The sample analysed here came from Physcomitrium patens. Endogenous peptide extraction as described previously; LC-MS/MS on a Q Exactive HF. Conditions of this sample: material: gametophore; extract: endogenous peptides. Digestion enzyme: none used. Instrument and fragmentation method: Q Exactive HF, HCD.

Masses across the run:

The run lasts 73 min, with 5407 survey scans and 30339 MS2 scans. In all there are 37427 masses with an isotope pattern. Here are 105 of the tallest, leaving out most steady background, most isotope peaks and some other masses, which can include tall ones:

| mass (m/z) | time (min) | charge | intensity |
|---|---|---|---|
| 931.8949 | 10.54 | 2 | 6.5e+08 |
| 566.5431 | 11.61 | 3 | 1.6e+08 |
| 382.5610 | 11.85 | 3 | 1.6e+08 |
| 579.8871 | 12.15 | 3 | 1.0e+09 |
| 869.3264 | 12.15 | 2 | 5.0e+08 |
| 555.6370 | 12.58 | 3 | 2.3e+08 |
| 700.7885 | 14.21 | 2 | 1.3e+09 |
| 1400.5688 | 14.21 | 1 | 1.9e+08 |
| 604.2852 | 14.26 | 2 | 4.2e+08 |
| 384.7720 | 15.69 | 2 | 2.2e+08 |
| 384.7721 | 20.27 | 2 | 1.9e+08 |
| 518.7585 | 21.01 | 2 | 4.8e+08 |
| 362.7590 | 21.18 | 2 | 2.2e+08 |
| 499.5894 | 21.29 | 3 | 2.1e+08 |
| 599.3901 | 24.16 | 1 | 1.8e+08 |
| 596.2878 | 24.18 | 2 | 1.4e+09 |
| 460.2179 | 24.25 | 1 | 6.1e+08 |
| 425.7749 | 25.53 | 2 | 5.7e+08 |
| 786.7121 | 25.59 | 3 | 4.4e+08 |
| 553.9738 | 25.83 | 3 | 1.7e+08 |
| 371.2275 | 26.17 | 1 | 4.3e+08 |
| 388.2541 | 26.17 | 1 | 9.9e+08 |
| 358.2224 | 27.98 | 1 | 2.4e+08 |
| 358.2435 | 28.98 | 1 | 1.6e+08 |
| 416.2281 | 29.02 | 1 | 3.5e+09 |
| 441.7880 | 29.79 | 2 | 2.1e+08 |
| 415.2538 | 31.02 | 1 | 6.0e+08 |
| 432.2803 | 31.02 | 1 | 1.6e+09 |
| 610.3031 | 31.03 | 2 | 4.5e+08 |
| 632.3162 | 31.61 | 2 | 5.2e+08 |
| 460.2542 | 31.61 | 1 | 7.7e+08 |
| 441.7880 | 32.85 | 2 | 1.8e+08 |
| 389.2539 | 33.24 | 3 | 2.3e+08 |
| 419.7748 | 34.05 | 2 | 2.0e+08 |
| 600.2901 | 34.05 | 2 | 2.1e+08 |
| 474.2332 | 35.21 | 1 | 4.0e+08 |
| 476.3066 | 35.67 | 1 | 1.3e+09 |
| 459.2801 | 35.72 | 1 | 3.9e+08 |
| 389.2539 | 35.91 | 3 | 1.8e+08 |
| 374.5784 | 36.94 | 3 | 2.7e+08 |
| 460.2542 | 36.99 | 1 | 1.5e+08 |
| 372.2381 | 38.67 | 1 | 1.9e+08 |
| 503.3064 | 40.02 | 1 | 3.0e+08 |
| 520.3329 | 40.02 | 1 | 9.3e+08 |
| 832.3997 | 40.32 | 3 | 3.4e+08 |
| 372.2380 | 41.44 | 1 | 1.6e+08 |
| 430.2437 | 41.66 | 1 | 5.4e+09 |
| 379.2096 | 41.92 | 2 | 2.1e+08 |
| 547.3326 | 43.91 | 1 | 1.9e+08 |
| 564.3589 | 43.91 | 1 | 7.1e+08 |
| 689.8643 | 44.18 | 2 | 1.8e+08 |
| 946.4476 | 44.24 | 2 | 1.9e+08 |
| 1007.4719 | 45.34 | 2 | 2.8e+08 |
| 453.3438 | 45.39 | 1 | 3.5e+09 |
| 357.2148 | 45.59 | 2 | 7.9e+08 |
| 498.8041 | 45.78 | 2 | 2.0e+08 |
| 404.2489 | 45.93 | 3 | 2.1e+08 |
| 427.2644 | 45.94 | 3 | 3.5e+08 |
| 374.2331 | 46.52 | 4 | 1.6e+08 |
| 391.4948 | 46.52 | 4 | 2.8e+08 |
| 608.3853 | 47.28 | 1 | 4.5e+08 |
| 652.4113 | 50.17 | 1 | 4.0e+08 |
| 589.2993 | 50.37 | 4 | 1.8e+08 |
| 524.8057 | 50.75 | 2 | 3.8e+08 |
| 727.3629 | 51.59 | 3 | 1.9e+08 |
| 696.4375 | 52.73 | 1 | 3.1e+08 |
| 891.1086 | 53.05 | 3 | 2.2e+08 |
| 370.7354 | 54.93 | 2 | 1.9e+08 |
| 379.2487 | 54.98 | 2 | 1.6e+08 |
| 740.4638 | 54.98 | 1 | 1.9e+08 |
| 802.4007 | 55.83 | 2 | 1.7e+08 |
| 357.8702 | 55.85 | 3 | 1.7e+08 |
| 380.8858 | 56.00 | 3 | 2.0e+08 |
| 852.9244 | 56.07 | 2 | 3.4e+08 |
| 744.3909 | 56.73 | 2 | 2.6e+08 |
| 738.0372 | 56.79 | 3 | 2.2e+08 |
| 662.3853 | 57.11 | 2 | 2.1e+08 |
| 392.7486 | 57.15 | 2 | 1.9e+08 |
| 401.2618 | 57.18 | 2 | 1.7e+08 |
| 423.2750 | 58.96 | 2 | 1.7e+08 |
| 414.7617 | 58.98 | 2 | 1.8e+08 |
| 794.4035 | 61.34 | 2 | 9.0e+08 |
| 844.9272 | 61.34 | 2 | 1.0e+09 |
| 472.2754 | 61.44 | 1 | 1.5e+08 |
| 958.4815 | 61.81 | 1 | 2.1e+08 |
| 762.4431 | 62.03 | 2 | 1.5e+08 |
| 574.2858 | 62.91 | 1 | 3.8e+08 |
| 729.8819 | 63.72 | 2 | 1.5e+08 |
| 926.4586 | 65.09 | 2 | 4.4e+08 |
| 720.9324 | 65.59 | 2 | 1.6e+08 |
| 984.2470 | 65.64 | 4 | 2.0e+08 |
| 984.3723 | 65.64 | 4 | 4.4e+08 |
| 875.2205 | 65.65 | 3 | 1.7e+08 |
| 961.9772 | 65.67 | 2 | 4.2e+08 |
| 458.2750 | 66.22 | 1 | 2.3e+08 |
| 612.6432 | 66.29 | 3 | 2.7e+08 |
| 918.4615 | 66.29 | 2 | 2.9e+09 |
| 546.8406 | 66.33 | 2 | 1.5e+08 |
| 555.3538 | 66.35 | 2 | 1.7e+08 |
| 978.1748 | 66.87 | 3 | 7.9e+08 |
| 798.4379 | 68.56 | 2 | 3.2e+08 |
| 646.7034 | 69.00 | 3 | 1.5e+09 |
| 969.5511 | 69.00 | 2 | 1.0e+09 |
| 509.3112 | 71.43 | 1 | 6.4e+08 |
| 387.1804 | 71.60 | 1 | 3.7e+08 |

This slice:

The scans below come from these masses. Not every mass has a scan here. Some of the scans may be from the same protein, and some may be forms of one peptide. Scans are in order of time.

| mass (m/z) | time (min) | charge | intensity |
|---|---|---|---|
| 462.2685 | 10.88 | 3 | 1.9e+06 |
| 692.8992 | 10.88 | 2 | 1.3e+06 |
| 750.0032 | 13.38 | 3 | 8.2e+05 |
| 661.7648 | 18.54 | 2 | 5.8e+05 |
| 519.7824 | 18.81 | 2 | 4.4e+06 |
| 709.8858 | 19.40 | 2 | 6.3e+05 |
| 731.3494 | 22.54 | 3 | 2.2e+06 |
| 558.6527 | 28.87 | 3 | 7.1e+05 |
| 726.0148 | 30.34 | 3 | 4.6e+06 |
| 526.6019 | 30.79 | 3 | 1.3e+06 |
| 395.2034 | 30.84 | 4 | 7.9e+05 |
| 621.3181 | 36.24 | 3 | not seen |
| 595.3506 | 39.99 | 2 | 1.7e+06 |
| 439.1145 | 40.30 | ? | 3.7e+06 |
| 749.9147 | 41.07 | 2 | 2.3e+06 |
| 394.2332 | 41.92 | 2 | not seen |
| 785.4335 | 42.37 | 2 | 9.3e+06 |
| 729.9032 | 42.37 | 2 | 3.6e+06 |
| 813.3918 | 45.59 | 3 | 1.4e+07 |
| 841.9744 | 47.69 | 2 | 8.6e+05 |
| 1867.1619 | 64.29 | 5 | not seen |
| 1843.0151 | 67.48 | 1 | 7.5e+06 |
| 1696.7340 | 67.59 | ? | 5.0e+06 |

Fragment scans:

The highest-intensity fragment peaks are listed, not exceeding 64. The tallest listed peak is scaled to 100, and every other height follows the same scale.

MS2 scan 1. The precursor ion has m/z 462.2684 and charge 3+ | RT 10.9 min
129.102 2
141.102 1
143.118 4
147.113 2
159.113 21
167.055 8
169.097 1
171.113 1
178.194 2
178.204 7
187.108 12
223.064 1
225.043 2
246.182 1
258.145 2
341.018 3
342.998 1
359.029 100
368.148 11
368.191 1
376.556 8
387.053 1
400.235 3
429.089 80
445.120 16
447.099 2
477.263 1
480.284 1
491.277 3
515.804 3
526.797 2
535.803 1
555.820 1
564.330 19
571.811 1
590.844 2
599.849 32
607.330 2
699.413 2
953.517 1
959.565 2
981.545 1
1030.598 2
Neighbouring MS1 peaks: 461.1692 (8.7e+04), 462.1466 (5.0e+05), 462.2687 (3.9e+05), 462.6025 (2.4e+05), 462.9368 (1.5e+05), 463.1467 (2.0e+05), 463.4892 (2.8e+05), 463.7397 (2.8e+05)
Suggested sequence: SVAPASKNREVVK [very high]
From: Probable N-acetyl-gamma-glutamyl-phosphate reductase, chloroplastic (LOC112276744, A0A2K1IHC2)
Explained peaks: y11^2+ = 599.849, a2 = 159.113, y10^2+ = 564.330, b2 = 187.108, y10^3+ = 376.556, y9^2+ = 515.804, y11^3+ = 400.235, y11-18^2+ = 590.844, y1-18 = 129.102, b3 = 258.145, y1 = 147.113, y9 = 1030.598, y8 = 959.565, b2-18 = 169.097, y2 = 246.182, y10-17^2+ = 555.820, y8^2+ = 480.284

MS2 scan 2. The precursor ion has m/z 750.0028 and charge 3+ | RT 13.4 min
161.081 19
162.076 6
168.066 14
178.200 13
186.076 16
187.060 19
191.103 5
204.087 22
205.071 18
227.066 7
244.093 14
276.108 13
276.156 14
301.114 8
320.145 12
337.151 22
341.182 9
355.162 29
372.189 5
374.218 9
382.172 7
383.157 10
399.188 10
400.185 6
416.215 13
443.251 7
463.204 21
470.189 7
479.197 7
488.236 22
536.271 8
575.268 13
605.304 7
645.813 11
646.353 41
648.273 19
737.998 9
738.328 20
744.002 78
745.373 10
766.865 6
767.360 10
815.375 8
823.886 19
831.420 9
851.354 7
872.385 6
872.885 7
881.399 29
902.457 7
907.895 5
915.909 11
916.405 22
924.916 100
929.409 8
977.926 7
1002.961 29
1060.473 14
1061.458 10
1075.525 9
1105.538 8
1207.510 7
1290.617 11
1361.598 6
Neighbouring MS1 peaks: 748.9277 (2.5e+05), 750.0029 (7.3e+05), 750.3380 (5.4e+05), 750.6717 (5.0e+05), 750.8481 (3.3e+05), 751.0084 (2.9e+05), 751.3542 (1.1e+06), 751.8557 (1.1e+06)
Suggested sequence: QDGVSDNNQSQSDKGLSPDKE [very high]
From: Uncharacterized protein (LOC112283866, A0A2K1KF95)
Explained peaks: y17^2+ = 924.916, p-18^3+ = 744.002, y16^2+ = 881.399, y19^2+ = 1002.961, y4 = 488.236, y17-17^2+ = 916.405, y15^2+ = 823.886, y20^2+ = 1060.473, y2 = 276.156, b2 = 244.093, y5 = 575.268, y12 = 1290.617, y17-18^2+ = 915.909, y12^2+ = 645.813, b4-17 = 383.157, y7 = 745.373, y14^2+ iso1 = 767.360, y10 = 1075.525, internal PDK = 341.182, b18^2+ = 929.409, y15-17^2+ = 815.375, b3 = 301.114, y16-17^2+ = 872.885, b19-18^2+ = 977.926, b5-17 = 470.189, b2-17 = 227.066, b4-18 = 382.172, y14^2+ = 766.865, b4 = 400.185, a4 = 372.189

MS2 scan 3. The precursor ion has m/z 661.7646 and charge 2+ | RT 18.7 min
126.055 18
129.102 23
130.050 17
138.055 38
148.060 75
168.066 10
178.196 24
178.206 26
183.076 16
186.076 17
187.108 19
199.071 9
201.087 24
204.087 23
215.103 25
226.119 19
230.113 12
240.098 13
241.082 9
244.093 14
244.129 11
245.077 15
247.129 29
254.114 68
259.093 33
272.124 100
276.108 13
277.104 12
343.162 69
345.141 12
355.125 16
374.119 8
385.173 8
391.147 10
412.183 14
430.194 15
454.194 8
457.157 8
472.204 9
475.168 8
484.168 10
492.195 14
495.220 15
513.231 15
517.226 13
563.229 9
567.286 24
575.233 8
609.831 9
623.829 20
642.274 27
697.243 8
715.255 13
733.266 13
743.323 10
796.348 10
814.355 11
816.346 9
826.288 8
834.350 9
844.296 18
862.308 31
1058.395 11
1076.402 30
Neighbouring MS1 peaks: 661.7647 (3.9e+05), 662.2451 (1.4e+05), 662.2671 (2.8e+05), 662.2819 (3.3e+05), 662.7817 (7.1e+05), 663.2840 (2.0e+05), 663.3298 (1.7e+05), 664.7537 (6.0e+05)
Suggested sequence: EQDESGSEVDVE [high]
From: Rhodanese domain-containing protein (LOC112282921, A0A7I4DPW0)
Explained peaks: y1 = 148.060, b8 = 862.308, b10 = 1076.402, y2 = 247.129, b8-18 = 844.296, y1-18 = 130.050, b3-18 = 355.125, b7-18 = 715.255, b2-18 = 240.098, b7 = 733.266, a3 = 345.141, a2 = 230.113, b10-18 = 1058.395, b4-18 = 484.168, b2-17 = 241.082

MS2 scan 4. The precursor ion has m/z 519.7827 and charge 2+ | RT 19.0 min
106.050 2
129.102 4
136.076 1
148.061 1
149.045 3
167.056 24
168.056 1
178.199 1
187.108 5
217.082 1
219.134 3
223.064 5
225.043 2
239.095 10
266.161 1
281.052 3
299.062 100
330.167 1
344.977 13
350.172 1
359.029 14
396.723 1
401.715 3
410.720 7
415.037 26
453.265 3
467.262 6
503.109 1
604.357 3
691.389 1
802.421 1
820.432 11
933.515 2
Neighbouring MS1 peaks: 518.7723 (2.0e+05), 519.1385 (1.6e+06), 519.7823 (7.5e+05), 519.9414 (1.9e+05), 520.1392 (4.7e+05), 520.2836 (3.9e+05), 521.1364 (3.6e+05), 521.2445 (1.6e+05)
Suggested sequence: KHGPLASELS [high]
From: Rhodanese domain-containing protein (LOC112282921, A0A7I4DPW0)
Explained peaks: b8 = 820.432, b8^2+ = 410.720, b9^2+ = 467.262, b8-18^2+ = 401.715, y2 = 219.134, b6 = 604.357, b9 = 933.515, y1 = 106.050, b8-18 = 802.421, b7 = 691.389, b2 = 266.161, y3-18 = 330.167

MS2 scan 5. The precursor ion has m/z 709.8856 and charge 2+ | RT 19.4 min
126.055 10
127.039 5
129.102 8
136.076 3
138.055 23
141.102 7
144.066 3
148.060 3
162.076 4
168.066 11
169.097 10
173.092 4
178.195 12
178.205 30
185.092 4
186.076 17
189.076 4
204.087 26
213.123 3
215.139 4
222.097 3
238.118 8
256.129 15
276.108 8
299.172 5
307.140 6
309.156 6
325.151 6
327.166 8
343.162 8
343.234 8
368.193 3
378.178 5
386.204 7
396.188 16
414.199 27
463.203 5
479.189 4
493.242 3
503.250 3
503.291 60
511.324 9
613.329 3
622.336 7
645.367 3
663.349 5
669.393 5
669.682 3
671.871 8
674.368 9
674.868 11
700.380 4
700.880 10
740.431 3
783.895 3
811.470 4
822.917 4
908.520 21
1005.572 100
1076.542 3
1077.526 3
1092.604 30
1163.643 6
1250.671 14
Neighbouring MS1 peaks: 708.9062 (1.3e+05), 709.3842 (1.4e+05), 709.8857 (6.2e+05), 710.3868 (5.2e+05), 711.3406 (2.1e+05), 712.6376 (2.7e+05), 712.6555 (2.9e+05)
Suggested sequence: APSASPPAASAPAPVK [very high]
From: Biotin carboxyl carrier protein of acetyl-CoA carboxylase (LOC112293072, A0A2K1J8A2)
Explained peaks: y11 = 1005.572, y11^2+ = 503.291, y12 = 1092.604, b5 = 414.199, y10 = 908.520, b5-18 = 396.188, b3 = 256.129, y14 = 1250.671, y15^2+ iso1 = 674.868, p-18^2+ = 700.880, b2 = 169.097, y15^2+ = 674.368, y5 = 511.324, y1-18 = 129.102, y3 = 343.234, b3-18 = 238.118, b4 = 327.166, internal PSAS = 343.162, a5 = 386.204, a2 = 141.102, b4-18 = 309.156, y13 = 1163.643, a4 = 299.172, y7 = 669.393, internal PS = 185.092, y9 = 811.470, b13 = 1076.542, y8 = 740.431, b6-18 = 493.242

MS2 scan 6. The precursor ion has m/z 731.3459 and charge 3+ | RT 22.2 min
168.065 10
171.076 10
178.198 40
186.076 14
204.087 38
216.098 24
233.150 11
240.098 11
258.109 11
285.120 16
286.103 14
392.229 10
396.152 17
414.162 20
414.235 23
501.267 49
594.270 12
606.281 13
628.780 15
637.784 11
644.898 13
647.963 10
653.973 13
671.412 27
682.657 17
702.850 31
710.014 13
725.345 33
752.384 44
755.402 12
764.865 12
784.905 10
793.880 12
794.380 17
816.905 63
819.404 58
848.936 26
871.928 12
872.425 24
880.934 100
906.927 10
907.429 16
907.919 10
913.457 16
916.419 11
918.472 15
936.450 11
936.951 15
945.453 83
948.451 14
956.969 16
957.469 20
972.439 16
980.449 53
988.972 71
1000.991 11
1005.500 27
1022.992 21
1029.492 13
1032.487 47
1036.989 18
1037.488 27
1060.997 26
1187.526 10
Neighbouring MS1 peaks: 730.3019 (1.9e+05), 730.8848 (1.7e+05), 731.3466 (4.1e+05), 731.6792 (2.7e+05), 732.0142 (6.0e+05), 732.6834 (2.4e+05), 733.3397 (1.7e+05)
Suggested sequence: AGSSEQEVRGGESVGRPEM(ox)LT [very high]
From: D-cysteine desulfhydrase (LOC112292456, A0A2K1JDW4)
Explained peaks: y16^2+ = 880.934, y17^2+ = 945.453, y18^2+ = 988.972, y15^2+ = 816.905, y7 = 819.404, b19^2+ = 980.449, y19^2+ = 1032.487, y14^2+ = 752.384, p-18^3+ = 725.345, y13^2+ = 702.850, b20^2+ iso1 = 1037.488, y9 = 1005.500, y16-64^2+ = 848.936, y20^2+ = 1060.997, b3 = 216.098, y16-17^2+ = 872.425, y18-64^2+ iso1 = 957.469, b5-18 = 414.162, b20^2+ = 1036.989, b16^2+ iso1 = 794.380, b18^2+ iso1 = 907.429, y17-64^2+ = 913.457, b4-18 = 285.120, y18-64^2+ = 956.969, y17-18^2+ iso1 = 936.951, y8 = 918.472, b13-18^2+ = 628.780, y5 = 606.281, p-64^3+ = 710.014, b12^2+ = 594.270, y7-64 = 755.402, b16^2+ = 793.880, y16-18^2+ = 871.928, internal EQ = 258.109, b13^2+ = 637.784, y17-18^2+ = 936.450, y2 = 233.150, internal EQ-18 = 240.098, y15-64^2+ = 784.905, b12 = 1187.526, b18^2+ = 906.927

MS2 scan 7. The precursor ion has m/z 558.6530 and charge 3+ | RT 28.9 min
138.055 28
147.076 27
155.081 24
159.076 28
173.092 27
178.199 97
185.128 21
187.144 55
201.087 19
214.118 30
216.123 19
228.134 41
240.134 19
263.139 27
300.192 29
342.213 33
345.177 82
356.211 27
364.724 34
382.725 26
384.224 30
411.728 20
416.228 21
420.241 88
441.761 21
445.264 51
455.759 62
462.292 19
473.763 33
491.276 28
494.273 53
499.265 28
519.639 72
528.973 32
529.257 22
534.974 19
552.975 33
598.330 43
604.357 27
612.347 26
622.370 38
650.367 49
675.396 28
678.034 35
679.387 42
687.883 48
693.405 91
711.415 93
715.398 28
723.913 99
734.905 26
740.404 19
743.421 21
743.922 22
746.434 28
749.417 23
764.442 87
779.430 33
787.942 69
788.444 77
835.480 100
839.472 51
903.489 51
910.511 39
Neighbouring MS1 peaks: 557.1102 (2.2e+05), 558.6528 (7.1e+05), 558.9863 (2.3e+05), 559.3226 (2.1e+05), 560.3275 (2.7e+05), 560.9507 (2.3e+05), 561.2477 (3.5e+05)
Suggested sequence: VQDRVLQAAAKHGPLA [very high]
From: Rhodanese domain-containing protein (LOC112282921, A0A7I4DPW0)
Explained peaks: y9 = 835.480, y14^2+ = 723.913, b6 = 711.415, y7 = 693.405, b7^2+ = 420.241, y8 = 764.442, y15^2+ iso1 = 788.444, y15^2+ = 787.942, b8^2+ = 455.759, y5 = 494.273, b7 = 839.472, b12-18^2+ = 650.367, b13^2+ = 687.883, b5 = 598.330, b2 = 228.134, b8 = 910.511, y6 = 622.370, y15-17^2+ = 779.430, p-17^3+ = 552.975, internal AAAK = 342.213, y10-17^2+ = 473.763, internal AAA = 214.118, internal LQAA = 384.224, y3 = 300.192, b9^2+ = 491.276, b4 = 499.265, y14-17^2+ = 715.398, b6^2+ = 356.211, y8^2+ = 382.725, internal GP = 155.081, y2-18 = 185.128, b7-17^2+ = 411.728

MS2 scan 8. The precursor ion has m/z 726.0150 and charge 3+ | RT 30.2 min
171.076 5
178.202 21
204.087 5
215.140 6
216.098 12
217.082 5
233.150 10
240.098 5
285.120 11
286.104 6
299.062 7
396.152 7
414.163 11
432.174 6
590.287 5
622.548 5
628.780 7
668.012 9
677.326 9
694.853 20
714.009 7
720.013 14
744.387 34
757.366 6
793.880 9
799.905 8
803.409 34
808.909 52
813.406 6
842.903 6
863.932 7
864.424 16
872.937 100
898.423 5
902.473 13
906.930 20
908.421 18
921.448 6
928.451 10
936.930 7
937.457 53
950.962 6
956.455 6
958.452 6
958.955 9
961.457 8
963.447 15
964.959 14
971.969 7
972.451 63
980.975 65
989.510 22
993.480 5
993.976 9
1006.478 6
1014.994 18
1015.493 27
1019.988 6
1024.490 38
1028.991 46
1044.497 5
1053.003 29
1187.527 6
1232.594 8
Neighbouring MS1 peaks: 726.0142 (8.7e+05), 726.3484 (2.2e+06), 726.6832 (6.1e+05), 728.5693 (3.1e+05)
Relative to scan 6, this peptide measures about 15.99 Da lighter. Recurring here: scan 6's b3, b12, b16^2+, b18^2+ and y2. Moved by the same mass, divided by the ion's charge: scan 6's b19^2+ to 972.451, b20^2+ to 1028.991, y5 to 590.287, y7 to 803.409, y8 to 902.473.
Suggested sequence: AGSSEQEVRGGESVGRPEMLT [very high]
From: D-cysteine desulfhydrase (LOC112292456, A0A2K1JDW4)
Explained peaks: y16^2+ = 872.937, y18^2+ = 980.975, b19^2+ = 972.451, y17^2+ = 937.457, y15^2+ = 808.909, b20^2+ = 1028.991, y19^2+ = 1024.490, y7 = 803.409, y14^2+ = 744.387, y20^2+ = 1053.003, y19-18^2+ = 1015.493, y9 = 989.510, b18^2+ = 906.930, y13^2+ = 694.853, y16-17^2+ = 864.424, b19-18^2+ = 963.447, p-18^3+ = 720.013, y8 = 902.473, b3 = 216.098, b4-18 = 285.120, b5-18 = 414.163, y17-18^2+ = 928.451, y2 = 233.150, b16^2+ = 793.880, y15-18^2+ = 799.905, y12 = 1232.594, b13-18^2+ = 628.780, y18-18^2+ = 971.969, y16-18^2+ = 863.932, b20-18^2+ = 1019.988, b5 = 432.174, b12 = 1187.527, y2-18 = 215.140, y20-17^2+ = 1044.497, y5 = 590.287, b18-17^2+ = 898.423, internal SE = 217.082

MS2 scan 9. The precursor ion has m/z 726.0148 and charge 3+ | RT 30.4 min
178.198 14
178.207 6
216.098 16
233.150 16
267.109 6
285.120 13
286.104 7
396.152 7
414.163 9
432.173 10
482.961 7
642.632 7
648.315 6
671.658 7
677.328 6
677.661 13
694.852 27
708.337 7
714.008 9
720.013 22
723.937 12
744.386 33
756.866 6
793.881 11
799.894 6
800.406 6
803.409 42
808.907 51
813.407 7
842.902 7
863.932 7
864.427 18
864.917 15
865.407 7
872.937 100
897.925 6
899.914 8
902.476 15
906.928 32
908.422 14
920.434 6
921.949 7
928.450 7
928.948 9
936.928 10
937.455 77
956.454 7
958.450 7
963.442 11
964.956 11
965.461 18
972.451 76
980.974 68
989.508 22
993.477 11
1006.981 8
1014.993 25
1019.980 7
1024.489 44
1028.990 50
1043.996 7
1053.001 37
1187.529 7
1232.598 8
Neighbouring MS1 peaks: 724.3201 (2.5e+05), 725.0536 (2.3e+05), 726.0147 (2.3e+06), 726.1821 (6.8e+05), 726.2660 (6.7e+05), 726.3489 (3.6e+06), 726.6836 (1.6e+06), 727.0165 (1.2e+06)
Same precursor as scan 8 and at about the same time. Shared peaks include that scan's y13^2+, y14^2+, y15^2+, y16^2+, y17^2+, y18^2+, y19^2+ and y20^2+.
Suggested sequence: AGSSEQEVRGGESVGRPEMLT [very high]
From: D-cysteine desulfhydrase (LOC112292456, A0A2K1JDW4)
Explained peaks: y16^2+ = 872.937, y17^2+ = 937.455, b19^2+ = 972.451, y18^2+ = 980.974, y15^2+ = 808.907, b20^2+ = 1028.990, y19^2+ = 1024.489, y7 = 803.409, y20^2+ = 1053.001, y14^2+ = 744.386, b18^2+ = 906.928, y13^2+ = 694.852, p-18^3+ = 720.013, y9 = 989.508, y16-17^2+ = 864.427, b3 = 216.098, y2 = 233.150, y8 = 902.476, b4-18 = 285.120, b16^2+ = 793.881, b19-18^2+ = 963.442, b5 = 432.173, y17-17^2+ = 928.948, b5-18 = 414.163, y12 = 1232.598, y20-18^2+ = 1043.996, y17-18^2+ = 928.450, b20-18^2+ = 1019.980, y16-18^2+ = 863.932, b12 = 1187.529, y15-18^2+ = 799.894, b18-18^2+ = 897.925

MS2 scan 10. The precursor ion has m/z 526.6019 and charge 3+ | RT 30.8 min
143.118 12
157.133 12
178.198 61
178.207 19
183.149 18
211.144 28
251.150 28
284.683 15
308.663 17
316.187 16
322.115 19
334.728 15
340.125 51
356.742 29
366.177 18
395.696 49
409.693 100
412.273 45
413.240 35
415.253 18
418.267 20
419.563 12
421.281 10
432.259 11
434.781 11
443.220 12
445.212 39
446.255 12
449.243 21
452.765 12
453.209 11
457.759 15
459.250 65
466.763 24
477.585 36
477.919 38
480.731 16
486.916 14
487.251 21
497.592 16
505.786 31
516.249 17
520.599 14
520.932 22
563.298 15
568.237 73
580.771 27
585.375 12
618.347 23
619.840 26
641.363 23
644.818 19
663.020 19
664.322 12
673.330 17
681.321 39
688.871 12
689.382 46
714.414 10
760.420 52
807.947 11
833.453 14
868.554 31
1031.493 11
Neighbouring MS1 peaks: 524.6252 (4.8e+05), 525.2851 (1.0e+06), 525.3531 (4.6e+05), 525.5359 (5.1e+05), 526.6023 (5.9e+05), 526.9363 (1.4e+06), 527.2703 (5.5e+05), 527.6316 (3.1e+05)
Suggested sequence: SDHIDLHAAAEKGLT [very high]
From: Formate dehydrogenase, mitochondrial (LOC112293912, A0A7I4B448)
Explained peaks: b7^2+ = 409.693, b5 = 568.237, y13^3+ = 459.250, y8 = 760.420, b3 = 340.125, y7 = 689.382, b6 = 681.321, b8^2+ = 445.212, y10^2+ = 505.786, internal HI = 251.150, b11^2+ = 580.771, y12^2+ = 619.840, y6 = 618.347, p-17^3+ = 520.932, y9^2+ = 449.243, y4 = 418.267, b12^2+ = 644.818, b3-18 = 322.115, internal DHI = 366.177, b13^2+ = 673.330, b10^2+ = 516.249, y14^3+ = 497.592, b9^2+ = 480.731, y11^2+ = 563.298, p-18^3+ = 520.599, b13-18^2+ = 664.322, b4 = 453.209, b10 = 1031.493

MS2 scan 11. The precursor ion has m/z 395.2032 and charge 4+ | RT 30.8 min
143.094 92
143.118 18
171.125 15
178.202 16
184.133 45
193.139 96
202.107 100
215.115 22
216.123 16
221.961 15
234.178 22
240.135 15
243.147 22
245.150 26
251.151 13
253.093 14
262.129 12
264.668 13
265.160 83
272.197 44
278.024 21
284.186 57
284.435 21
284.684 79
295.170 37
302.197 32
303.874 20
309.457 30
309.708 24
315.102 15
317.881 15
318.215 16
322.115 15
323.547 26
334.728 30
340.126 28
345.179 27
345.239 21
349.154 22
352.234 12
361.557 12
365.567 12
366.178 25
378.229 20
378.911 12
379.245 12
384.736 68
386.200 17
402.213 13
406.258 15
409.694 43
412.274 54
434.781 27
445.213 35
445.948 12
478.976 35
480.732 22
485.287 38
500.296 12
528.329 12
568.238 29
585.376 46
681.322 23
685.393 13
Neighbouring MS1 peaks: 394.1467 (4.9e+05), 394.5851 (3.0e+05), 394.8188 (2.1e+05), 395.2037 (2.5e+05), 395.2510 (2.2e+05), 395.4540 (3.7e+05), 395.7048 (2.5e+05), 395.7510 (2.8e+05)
Same neutral mass as scan 10, in a different charge state and at about the same time. The peaks in common include scan 10's b3, b5, b6, b7^2+, b8^2+ and b9^2+.
Suggested sequence: SDHIDLHAAAEKGLT [high]
From: Formate dehydrogenase, mitochondrial (LOC112293912, A0A7I4B448)
Explained peaks: b7^2+ = 409.694, b8^2+ = 445.213, b5 = 568.238, b3 = 340.126, b6 = 681.322, b9^2+ = 480.732, b3-18 = 322.115

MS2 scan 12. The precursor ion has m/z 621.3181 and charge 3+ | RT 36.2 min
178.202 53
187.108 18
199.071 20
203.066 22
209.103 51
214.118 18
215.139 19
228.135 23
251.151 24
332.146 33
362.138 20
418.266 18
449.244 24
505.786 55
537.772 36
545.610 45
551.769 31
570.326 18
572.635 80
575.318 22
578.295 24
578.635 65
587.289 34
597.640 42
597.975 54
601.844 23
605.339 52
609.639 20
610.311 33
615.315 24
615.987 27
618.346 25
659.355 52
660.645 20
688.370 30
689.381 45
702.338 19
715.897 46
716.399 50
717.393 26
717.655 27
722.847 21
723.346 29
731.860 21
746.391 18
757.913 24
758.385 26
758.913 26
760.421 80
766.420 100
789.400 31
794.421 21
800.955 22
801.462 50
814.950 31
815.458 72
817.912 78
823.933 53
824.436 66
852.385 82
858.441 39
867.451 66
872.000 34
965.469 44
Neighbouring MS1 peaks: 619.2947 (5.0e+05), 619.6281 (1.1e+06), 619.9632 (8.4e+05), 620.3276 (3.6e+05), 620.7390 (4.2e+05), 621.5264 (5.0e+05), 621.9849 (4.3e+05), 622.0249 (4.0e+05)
Against scan 10, this peptide measures about 284.15 Da heavier. The peaks in common include that scan's y4, y6, y7, y8, y9^2+ and y10^2+. Shifted by that mass, divided by the ion's charge: that scan's b5 to 852.385 (b9 here), b6 to 965.469 (b10 here), b7^2+ to 551.769 (b11^2+ here), b8^2+ to 587.289 (b12^2+ here), b11^2+ to 722.847 (b15^2+ here).
Suggested sequence: AGVGSDHIDLHAAAEKGLT [very high]
From: Formate dehydrogenase, mitochondrial (LOC112293912, A0A7I4B448)
Explained peaks: b9 = 852.385, y8 = 760.421, y16^2+ = 817.912, y17^2+ = 867.451, y17^3+ = 578.635, y10^2+ = 505.786, y18^3+ iso1 = 597.975, y7 = 689.381, y16^3+ = 545.610, b10 = 965.469, y18^3+ = 597.640, y17-18^2+ = 858.441, b12^2+ = 587.289, y15^2+ = 789.400, b11^2+ = 551.769, y13^2+ = 688.370, b15^2+ iso1 = 723.346, y6 = 618.346, p-18^3+ = 615.315, y9^2+ = 449.244, b3 = 228.135, b15^2+ = 722.847, y2-18 = 215.139, y4 = 418.266, internal GVG = 214.118

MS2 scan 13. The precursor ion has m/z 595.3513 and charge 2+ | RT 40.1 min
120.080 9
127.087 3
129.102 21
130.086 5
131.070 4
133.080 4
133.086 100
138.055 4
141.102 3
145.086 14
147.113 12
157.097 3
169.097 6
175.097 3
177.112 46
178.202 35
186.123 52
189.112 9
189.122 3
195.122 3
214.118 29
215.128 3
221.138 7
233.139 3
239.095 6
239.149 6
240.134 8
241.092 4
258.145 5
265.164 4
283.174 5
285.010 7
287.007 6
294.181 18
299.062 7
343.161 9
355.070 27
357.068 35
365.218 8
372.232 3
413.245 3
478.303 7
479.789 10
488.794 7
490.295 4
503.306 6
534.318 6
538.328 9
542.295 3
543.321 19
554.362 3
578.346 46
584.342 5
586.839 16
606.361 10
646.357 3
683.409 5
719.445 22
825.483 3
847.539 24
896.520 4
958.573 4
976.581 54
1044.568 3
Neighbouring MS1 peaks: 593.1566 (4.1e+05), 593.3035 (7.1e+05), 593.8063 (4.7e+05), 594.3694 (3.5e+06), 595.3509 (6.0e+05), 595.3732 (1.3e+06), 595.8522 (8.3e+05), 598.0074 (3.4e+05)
Suggested sequence: unidentified

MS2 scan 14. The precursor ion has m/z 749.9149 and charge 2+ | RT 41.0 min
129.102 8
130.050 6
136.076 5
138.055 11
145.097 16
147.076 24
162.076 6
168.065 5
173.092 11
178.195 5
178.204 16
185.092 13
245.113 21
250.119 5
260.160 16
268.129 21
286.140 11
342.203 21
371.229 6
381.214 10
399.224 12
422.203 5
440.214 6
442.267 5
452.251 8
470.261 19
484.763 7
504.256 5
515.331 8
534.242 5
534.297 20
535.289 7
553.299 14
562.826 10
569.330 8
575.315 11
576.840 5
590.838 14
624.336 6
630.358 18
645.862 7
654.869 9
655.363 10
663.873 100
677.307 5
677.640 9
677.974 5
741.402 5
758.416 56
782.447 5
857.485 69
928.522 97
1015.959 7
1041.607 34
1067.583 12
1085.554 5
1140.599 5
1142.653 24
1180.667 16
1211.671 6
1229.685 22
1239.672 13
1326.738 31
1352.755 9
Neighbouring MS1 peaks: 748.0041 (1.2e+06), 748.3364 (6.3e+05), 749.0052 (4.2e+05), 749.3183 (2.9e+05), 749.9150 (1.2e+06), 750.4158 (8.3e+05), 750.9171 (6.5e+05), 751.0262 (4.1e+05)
Suggested sequence: TAPSTLAVQDRVLQ [very high]
From: Rhodanese domain-containing protein (LOC112282921, A0A7I4DPW0)
Explained peaks: y12^2+ = 663.873, y8 = 928.522, y7 = 857.485, y6 = 758.416, y9 = 1041.607, y12 = 1326.738, y10 = 1142.653, y1 = 147.076, y11 = 1229.685, internal PST-18 = 268.129, y3-17 = 342.203, internal PSTLA = 470.261, y5 = 630.358, a2 = 145.097, y2 = 260.160, b6-18 = 553.299, internal PS = 185.092, b12 = 1239.672, internal PSTL = 399.224, internal PST = 286.140, b2 = 173.092, y10-18^2+ = 562.826, y12-17^2+ = 655.363, y12-18^2+ = 654.869, b13 = 1352.755, internal PSTLAV = 569.330, y4 = 515.331, y11-18 = 1211.671, b5-18 = 440.214, y1-17 = 130.050, b7-18 = 624.336, b11 = 1140.599

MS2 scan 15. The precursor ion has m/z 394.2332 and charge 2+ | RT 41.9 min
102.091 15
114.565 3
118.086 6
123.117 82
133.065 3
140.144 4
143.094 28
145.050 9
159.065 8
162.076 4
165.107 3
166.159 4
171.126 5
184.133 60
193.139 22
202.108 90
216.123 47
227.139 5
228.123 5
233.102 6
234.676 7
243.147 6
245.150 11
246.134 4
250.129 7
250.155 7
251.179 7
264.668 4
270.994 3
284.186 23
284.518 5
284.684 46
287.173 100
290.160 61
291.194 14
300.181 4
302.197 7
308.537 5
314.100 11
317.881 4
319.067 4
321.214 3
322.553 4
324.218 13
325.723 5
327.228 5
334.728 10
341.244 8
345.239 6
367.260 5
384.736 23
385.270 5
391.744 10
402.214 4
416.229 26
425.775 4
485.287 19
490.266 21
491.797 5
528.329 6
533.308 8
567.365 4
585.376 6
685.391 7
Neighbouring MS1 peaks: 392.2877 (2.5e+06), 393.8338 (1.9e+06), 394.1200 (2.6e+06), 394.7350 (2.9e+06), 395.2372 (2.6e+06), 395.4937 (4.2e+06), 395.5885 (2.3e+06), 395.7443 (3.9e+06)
Suggested sequence: no peptide assigned

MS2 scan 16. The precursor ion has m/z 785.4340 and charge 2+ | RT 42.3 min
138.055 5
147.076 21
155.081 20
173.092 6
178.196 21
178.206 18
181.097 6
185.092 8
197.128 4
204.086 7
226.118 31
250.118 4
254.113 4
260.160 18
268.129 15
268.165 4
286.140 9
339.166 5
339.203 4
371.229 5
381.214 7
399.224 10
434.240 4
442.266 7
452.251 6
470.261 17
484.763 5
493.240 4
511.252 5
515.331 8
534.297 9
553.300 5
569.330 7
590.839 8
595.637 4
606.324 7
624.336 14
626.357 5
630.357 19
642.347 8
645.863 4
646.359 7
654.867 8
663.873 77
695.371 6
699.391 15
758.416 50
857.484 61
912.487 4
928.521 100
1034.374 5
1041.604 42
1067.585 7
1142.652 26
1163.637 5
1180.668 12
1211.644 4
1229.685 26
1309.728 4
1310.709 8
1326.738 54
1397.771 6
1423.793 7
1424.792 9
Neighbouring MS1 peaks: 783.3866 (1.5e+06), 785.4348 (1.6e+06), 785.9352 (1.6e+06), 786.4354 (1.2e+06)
Compared with scan 14, this peptide measures about 71.04 Da heavier. The peaks in common include that scan's y6, y7, y8, y9, y10, y11, y12 and y12^2+. Moved by the same mass: scan 14's b11 to 1211.644 (b12 here), b12 to 1310.709 (b13 here), b13 to 1423.793 (b14 here).
Suggested sequence: ATAPSTLAVQDRVLQ [very high]
From: Rhodanese domain-containing protein (LOC112282921, A0A7I4DPW0)
Explained peaks: y8 = 928.521, y12^2+ = 663.873, y7 = 857.484, y12 = 1326.738, y6 = 758.416, y9 = 1041.604, b3-18 = 226.118, y11 = 1229.685, y10 = 1142.652, y1 = 147.076, b2-18 = 155.081, y5 = 630.357, y2 = 260.160, internal PSTLA = 470.261, internal PST-18 = 268.129, y13^2+ = 699.391, b7-18 = 624.336, internal PSTL = 399.224, internal PST = 286.140, b14 iso1 = 1424.792, b13 = 1310.709, b7 = 642.347, internal PS = 185.092, y12-18^2+ = 654.867, y4 = 515.331, b14 = 1423.793, b12^2+ = 606.324, internal PSTLAV = 569.330, b2 = 173.092, b8-18 = 695.371, y13 = 1397.771, b6-18 = 511.252, b12 = 1211.644

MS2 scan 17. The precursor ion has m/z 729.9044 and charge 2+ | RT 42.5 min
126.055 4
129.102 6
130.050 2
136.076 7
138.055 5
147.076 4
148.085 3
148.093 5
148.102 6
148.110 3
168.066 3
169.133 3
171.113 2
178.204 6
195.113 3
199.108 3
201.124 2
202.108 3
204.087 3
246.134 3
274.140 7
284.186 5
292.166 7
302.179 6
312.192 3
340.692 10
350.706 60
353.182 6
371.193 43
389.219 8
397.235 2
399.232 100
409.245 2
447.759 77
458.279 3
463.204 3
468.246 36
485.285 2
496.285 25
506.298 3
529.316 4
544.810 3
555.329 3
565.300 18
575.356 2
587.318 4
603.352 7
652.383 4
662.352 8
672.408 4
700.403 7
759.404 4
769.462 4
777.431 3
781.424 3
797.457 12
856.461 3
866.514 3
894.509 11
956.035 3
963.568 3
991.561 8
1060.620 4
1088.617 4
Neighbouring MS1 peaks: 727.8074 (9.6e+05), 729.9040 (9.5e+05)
Suggested sequence: TPLPPPPPPPPPPSA [very high]
From: non-specific serine/threonine protein kinase (LOC112294003, A0A2K1J3X1)
Explained peaks: y4 = 371.193, y5 = 468.246, y6 = 565.300, b8 = 797.457, b9 = 894.509, y7 = 662.352, b10 = 991.561, internal PPPP = 389.219, b6 = 603.352, y3 = 274.140, b7 = 700.403, internal PPP = 292.166, y4-18 = 353.182, b11 = 1088.617, y8 = 759.404, a7 = 672.408, a11 = 1060.620, a8 = 769.462, b5 = 506.298, a10 = 963.568, b3 = 312.192, b2 = 199.108, a9 = 866.514, y9 = 856.461, a6 = 575.356, a2 = 171.113, b4 = 409.245

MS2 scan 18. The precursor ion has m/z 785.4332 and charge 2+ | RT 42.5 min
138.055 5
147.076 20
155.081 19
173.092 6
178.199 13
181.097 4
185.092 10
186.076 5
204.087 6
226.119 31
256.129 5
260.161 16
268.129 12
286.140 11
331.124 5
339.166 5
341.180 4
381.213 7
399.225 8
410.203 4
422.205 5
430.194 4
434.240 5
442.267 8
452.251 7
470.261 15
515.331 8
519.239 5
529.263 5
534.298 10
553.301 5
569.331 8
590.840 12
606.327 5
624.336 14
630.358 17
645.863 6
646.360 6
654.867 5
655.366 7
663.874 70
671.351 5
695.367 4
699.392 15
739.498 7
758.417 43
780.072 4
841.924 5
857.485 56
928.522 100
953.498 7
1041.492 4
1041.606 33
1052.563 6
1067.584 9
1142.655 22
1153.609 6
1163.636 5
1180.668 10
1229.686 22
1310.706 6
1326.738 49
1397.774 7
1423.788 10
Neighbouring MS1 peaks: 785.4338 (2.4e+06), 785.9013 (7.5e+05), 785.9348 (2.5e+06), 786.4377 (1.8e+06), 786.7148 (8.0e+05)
Same precursor as scan 16 and at about the same time. The peaks in common include scan 16's y8, y9, y10, y11, y12, y12^2+, y13 and y13^2+.
Suggested sequence: ATAPSTLAVQDRVLQ [very high]
From: Rhodanese domain-containing protein (LOC112282921, A0A7I4DPW0)
Explained peaks: y8 = 928.522, y12^2+ = 663.874, y7 = 857.485, y12 = 1326.738, y6 = 758.417, y9 = 1041.606, b3-18 = 226.119, y10 = 1142.655, y11 = 1229.686, y1 = 147.076, b2-18 = 155.081, y5 = 630.358, y2 = 260.161, internal PSTLA = 470.261, y13^2+ = 699.392, b7-18 = 624.336, internal PST-18 = 268.129, internal PST = 286.140, internal PS = 185.092, b14 = 1423.788, internal PSTLAV = 569.331, y4 = 515.331, internal PSTL = 399.225, y12-17^2+ = 655.366, y13 = 1397.774, b2 = 173.092, b13 = 1310.706, b12^2+ = 606.327, internal APS = 256.129, y12-18^2+ = 654.867, b6 = 529.263, b8-18 = 695.367, b4 = 341.180, b5-18 = 410.203

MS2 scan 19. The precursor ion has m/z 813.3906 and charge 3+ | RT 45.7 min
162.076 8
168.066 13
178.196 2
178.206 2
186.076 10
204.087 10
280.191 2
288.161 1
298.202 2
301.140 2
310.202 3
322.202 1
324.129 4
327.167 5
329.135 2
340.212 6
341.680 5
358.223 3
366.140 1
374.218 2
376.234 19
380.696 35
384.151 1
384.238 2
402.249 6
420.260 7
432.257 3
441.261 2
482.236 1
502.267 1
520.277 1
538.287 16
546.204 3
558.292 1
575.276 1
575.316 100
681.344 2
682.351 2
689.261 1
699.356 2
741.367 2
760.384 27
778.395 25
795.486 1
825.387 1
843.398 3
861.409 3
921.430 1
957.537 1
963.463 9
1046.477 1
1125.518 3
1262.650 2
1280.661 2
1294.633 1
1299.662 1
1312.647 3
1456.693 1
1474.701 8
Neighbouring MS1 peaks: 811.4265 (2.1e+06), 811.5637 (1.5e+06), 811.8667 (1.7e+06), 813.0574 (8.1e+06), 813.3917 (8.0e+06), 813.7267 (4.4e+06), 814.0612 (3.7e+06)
Suggested sequence: not identified

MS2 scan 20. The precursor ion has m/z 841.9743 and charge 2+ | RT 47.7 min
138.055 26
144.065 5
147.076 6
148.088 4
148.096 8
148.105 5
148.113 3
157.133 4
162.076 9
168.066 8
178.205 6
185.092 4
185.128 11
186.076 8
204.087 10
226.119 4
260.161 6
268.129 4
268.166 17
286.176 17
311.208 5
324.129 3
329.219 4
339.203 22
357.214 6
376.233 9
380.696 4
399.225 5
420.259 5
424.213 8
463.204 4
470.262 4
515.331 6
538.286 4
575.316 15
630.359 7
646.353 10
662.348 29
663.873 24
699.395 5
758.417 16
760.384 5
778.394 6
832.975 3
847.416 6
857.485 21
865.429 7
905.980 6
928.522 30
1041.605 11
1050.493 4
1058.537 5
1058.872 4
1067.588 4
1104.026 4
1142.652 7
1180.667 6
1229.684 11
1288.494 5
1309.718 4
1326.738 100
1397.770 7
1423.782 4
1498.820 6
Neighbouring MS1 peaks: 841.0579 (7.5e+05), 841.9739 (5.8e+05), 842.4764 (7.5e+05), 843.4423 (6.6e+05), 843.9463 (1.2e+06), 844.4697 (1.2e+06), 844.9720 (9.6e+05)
Against scan 16, this peptide measures about 113.08 Da heavier. Shared peaks include scan 16's y8, y9, y10, y11, y12, y12^2+, y13 and y13^2+. Moved by the same mass: that scan's b2 to 286.176 (b3 here), b13 to 1423.782 (b14 here).
Suggested sequence: LATAPSTLAVQDRVLQ [very high]
From: Rhodanese domain-containing protein (LOC112282921, A0A7I4DPW0)
Explained peaks: y12 = 1326.738, y8 = 928.522, y12^2+ = 663.873, b4-18 = 339.203, y7 = 857.485, b3-18 = 268.166, b3 = 286.176, y6 = 758.417, y9 = 1041.605, y11 = 1229.684, b2 = 185.128, y13 = 1397.770, y5 = 630.359, y10 = 1142.652, y2 = 260.161, b4 = 357.214, y14 = 1498.820, y1 = 147.076, y4 = 515.331, internal PSTL = 399.225, y13^2+ = 699.395, y12-17 = 1309.718, a2 = 157.133, internal PSTLA = 470.262, a4 = 329.219, internal PS = 185.092, b14 = 1423.782, p-18^2+ = 832.975

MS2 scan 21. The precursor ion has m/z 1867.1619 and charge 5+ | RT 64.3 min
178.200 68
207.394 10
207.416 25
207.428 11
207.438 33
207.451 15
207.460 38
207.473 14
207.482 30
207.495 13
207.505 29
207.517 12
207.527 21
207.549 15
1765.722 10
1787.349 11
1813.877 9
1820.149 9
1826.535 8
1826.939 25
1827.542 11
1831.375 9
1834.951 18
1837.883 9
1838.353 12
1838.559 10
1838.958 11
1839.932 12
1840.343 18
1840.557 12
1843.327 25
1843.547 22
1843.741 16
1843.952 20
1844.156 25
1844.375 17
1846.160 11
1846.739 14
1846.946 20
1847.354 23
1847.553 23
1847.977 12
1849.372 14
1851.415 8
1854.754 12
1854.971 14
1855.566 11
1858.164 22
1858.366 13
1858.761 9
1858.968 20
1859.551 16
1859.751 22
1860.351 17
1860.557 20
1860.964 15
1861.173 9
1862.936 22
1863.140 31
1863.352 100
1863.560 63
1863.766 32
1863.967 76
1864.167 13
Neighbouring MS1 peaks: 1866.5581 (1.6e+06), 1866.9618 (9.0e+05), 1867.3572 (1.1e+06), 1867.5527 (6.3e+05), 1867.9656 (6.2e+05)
Suggested sequence: unidentified

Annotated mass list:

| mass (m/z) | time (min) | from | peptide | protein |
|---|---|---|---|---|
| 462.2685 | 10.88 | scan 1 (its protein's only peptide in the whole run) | SVAPASKNREVVK | Probable N-acetyl-gamma-glutamyl-phosphate reductase, chloroplastic (A0A2K1IHC2) (rests on one peptide) |
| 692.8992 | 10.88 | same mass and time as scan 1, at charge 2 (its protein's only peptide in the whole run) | SVAPASKNREVVK | Probable N-acetyl-gamma-glutamyl-phosphate reductase, chloroplastic (A0A2K1IHC2) (rests on one peptide) |
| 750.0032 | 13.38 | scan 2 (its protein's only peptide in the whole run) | QDGVSDNNQSQSDKGLSPDKE | Uncharacterized protein (A0A2K1KF95) (rests on one peptide) |
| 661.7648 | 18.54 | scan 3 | EQDESGSEVDVE | Rhodanese domain-containing protein (A0A7I4DPW0) |
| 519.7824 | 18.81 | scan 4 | KHGPLASELS | Rhodanese domain-containing protein (A0A7I4DPW0) |
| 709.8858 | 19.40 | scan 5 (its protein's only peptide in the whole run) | APSASPPAASAPAPVK | Biotin carboxyl carrier protein of acetyl-CoA carboxylase (A0A2K1J8A2) (rests on one peptide) |
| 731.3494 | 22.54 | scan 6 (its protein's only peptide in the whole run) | AGSSEQEVRGGESVGRPEM(ox)LT | D-cysteine desulfhydrase (A0A2K1JDW4) (rests on one peptide) |
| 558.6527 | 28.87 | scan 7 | VQDRVLQAAAKHGPLA | Rhodanese domain-containing protein (A0A7I4DPW0) |
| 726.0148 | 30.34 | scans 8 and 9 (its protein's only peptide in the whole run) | AGSSEQEVRGGESVGRPEMLT | D-cysteine desulfhydrase (A0A2K1JDW4) (rests on one peptide) |
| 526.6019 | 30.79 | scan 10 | SDHIDLHAAAEKGLT | Formate dehydrogenase, mitochondrial (A0A7I4B448) |
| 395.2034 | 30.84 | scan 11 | SDHIDLHAAAEKGLT | Formate dehydrogenase, mitochondrial (A0A7I4B448) |
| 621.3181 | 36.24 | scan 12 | AGVGSDHIDLHAAAEKGLT | Formate dehydrogenase, mitochondrial (A0A7I4B448) |
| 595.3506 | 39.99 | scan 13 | unassigned | - |
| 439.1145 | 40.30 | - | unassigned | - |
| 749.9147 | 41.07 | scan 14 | TAPSTLAVQDRVLQ | Rhodanese domain-containing protein (A0A7I4DPW0) |
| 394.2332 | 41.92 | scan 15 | unassigned | - |
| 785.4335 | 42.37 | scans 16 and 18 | ATAPSTLAVQDRVLQ | Rhodanese domain-containing protein (A0A7I4DPW0) |
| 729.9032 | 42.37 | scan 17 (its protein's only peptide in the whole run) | TPLPPPPPPPPPPSA | non-specific serine/threonine protein kinase (A0A2K1J3X1) (rests on one peptide) |
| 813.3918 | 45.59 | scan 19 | unassigned | - |
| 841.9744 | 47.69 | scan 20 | LATAPSTLAVQDRVLQ | Rhodanese domain-containing protein (A0A7I4DPW0) |
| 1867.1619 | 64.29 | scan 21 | unassigned | - |
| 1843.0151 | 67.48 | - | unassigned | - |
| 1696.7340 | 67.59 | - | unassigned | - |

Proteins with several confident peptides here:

- Scans 3, 4, 7, 14, 16, 18 and 20: 6 peptides of Rhodanese domain-containing protein (LOC112282921, A0A7I4DPW0). These scans cover residues 678-718 of its 765 residues.
- Scans 10, 11 and 12: 2 peptides of Formate dehydrogenase, mitochondrial (LOC112293912, A0A7I4B448). These scans cover residues 144-162 of its 403 residues.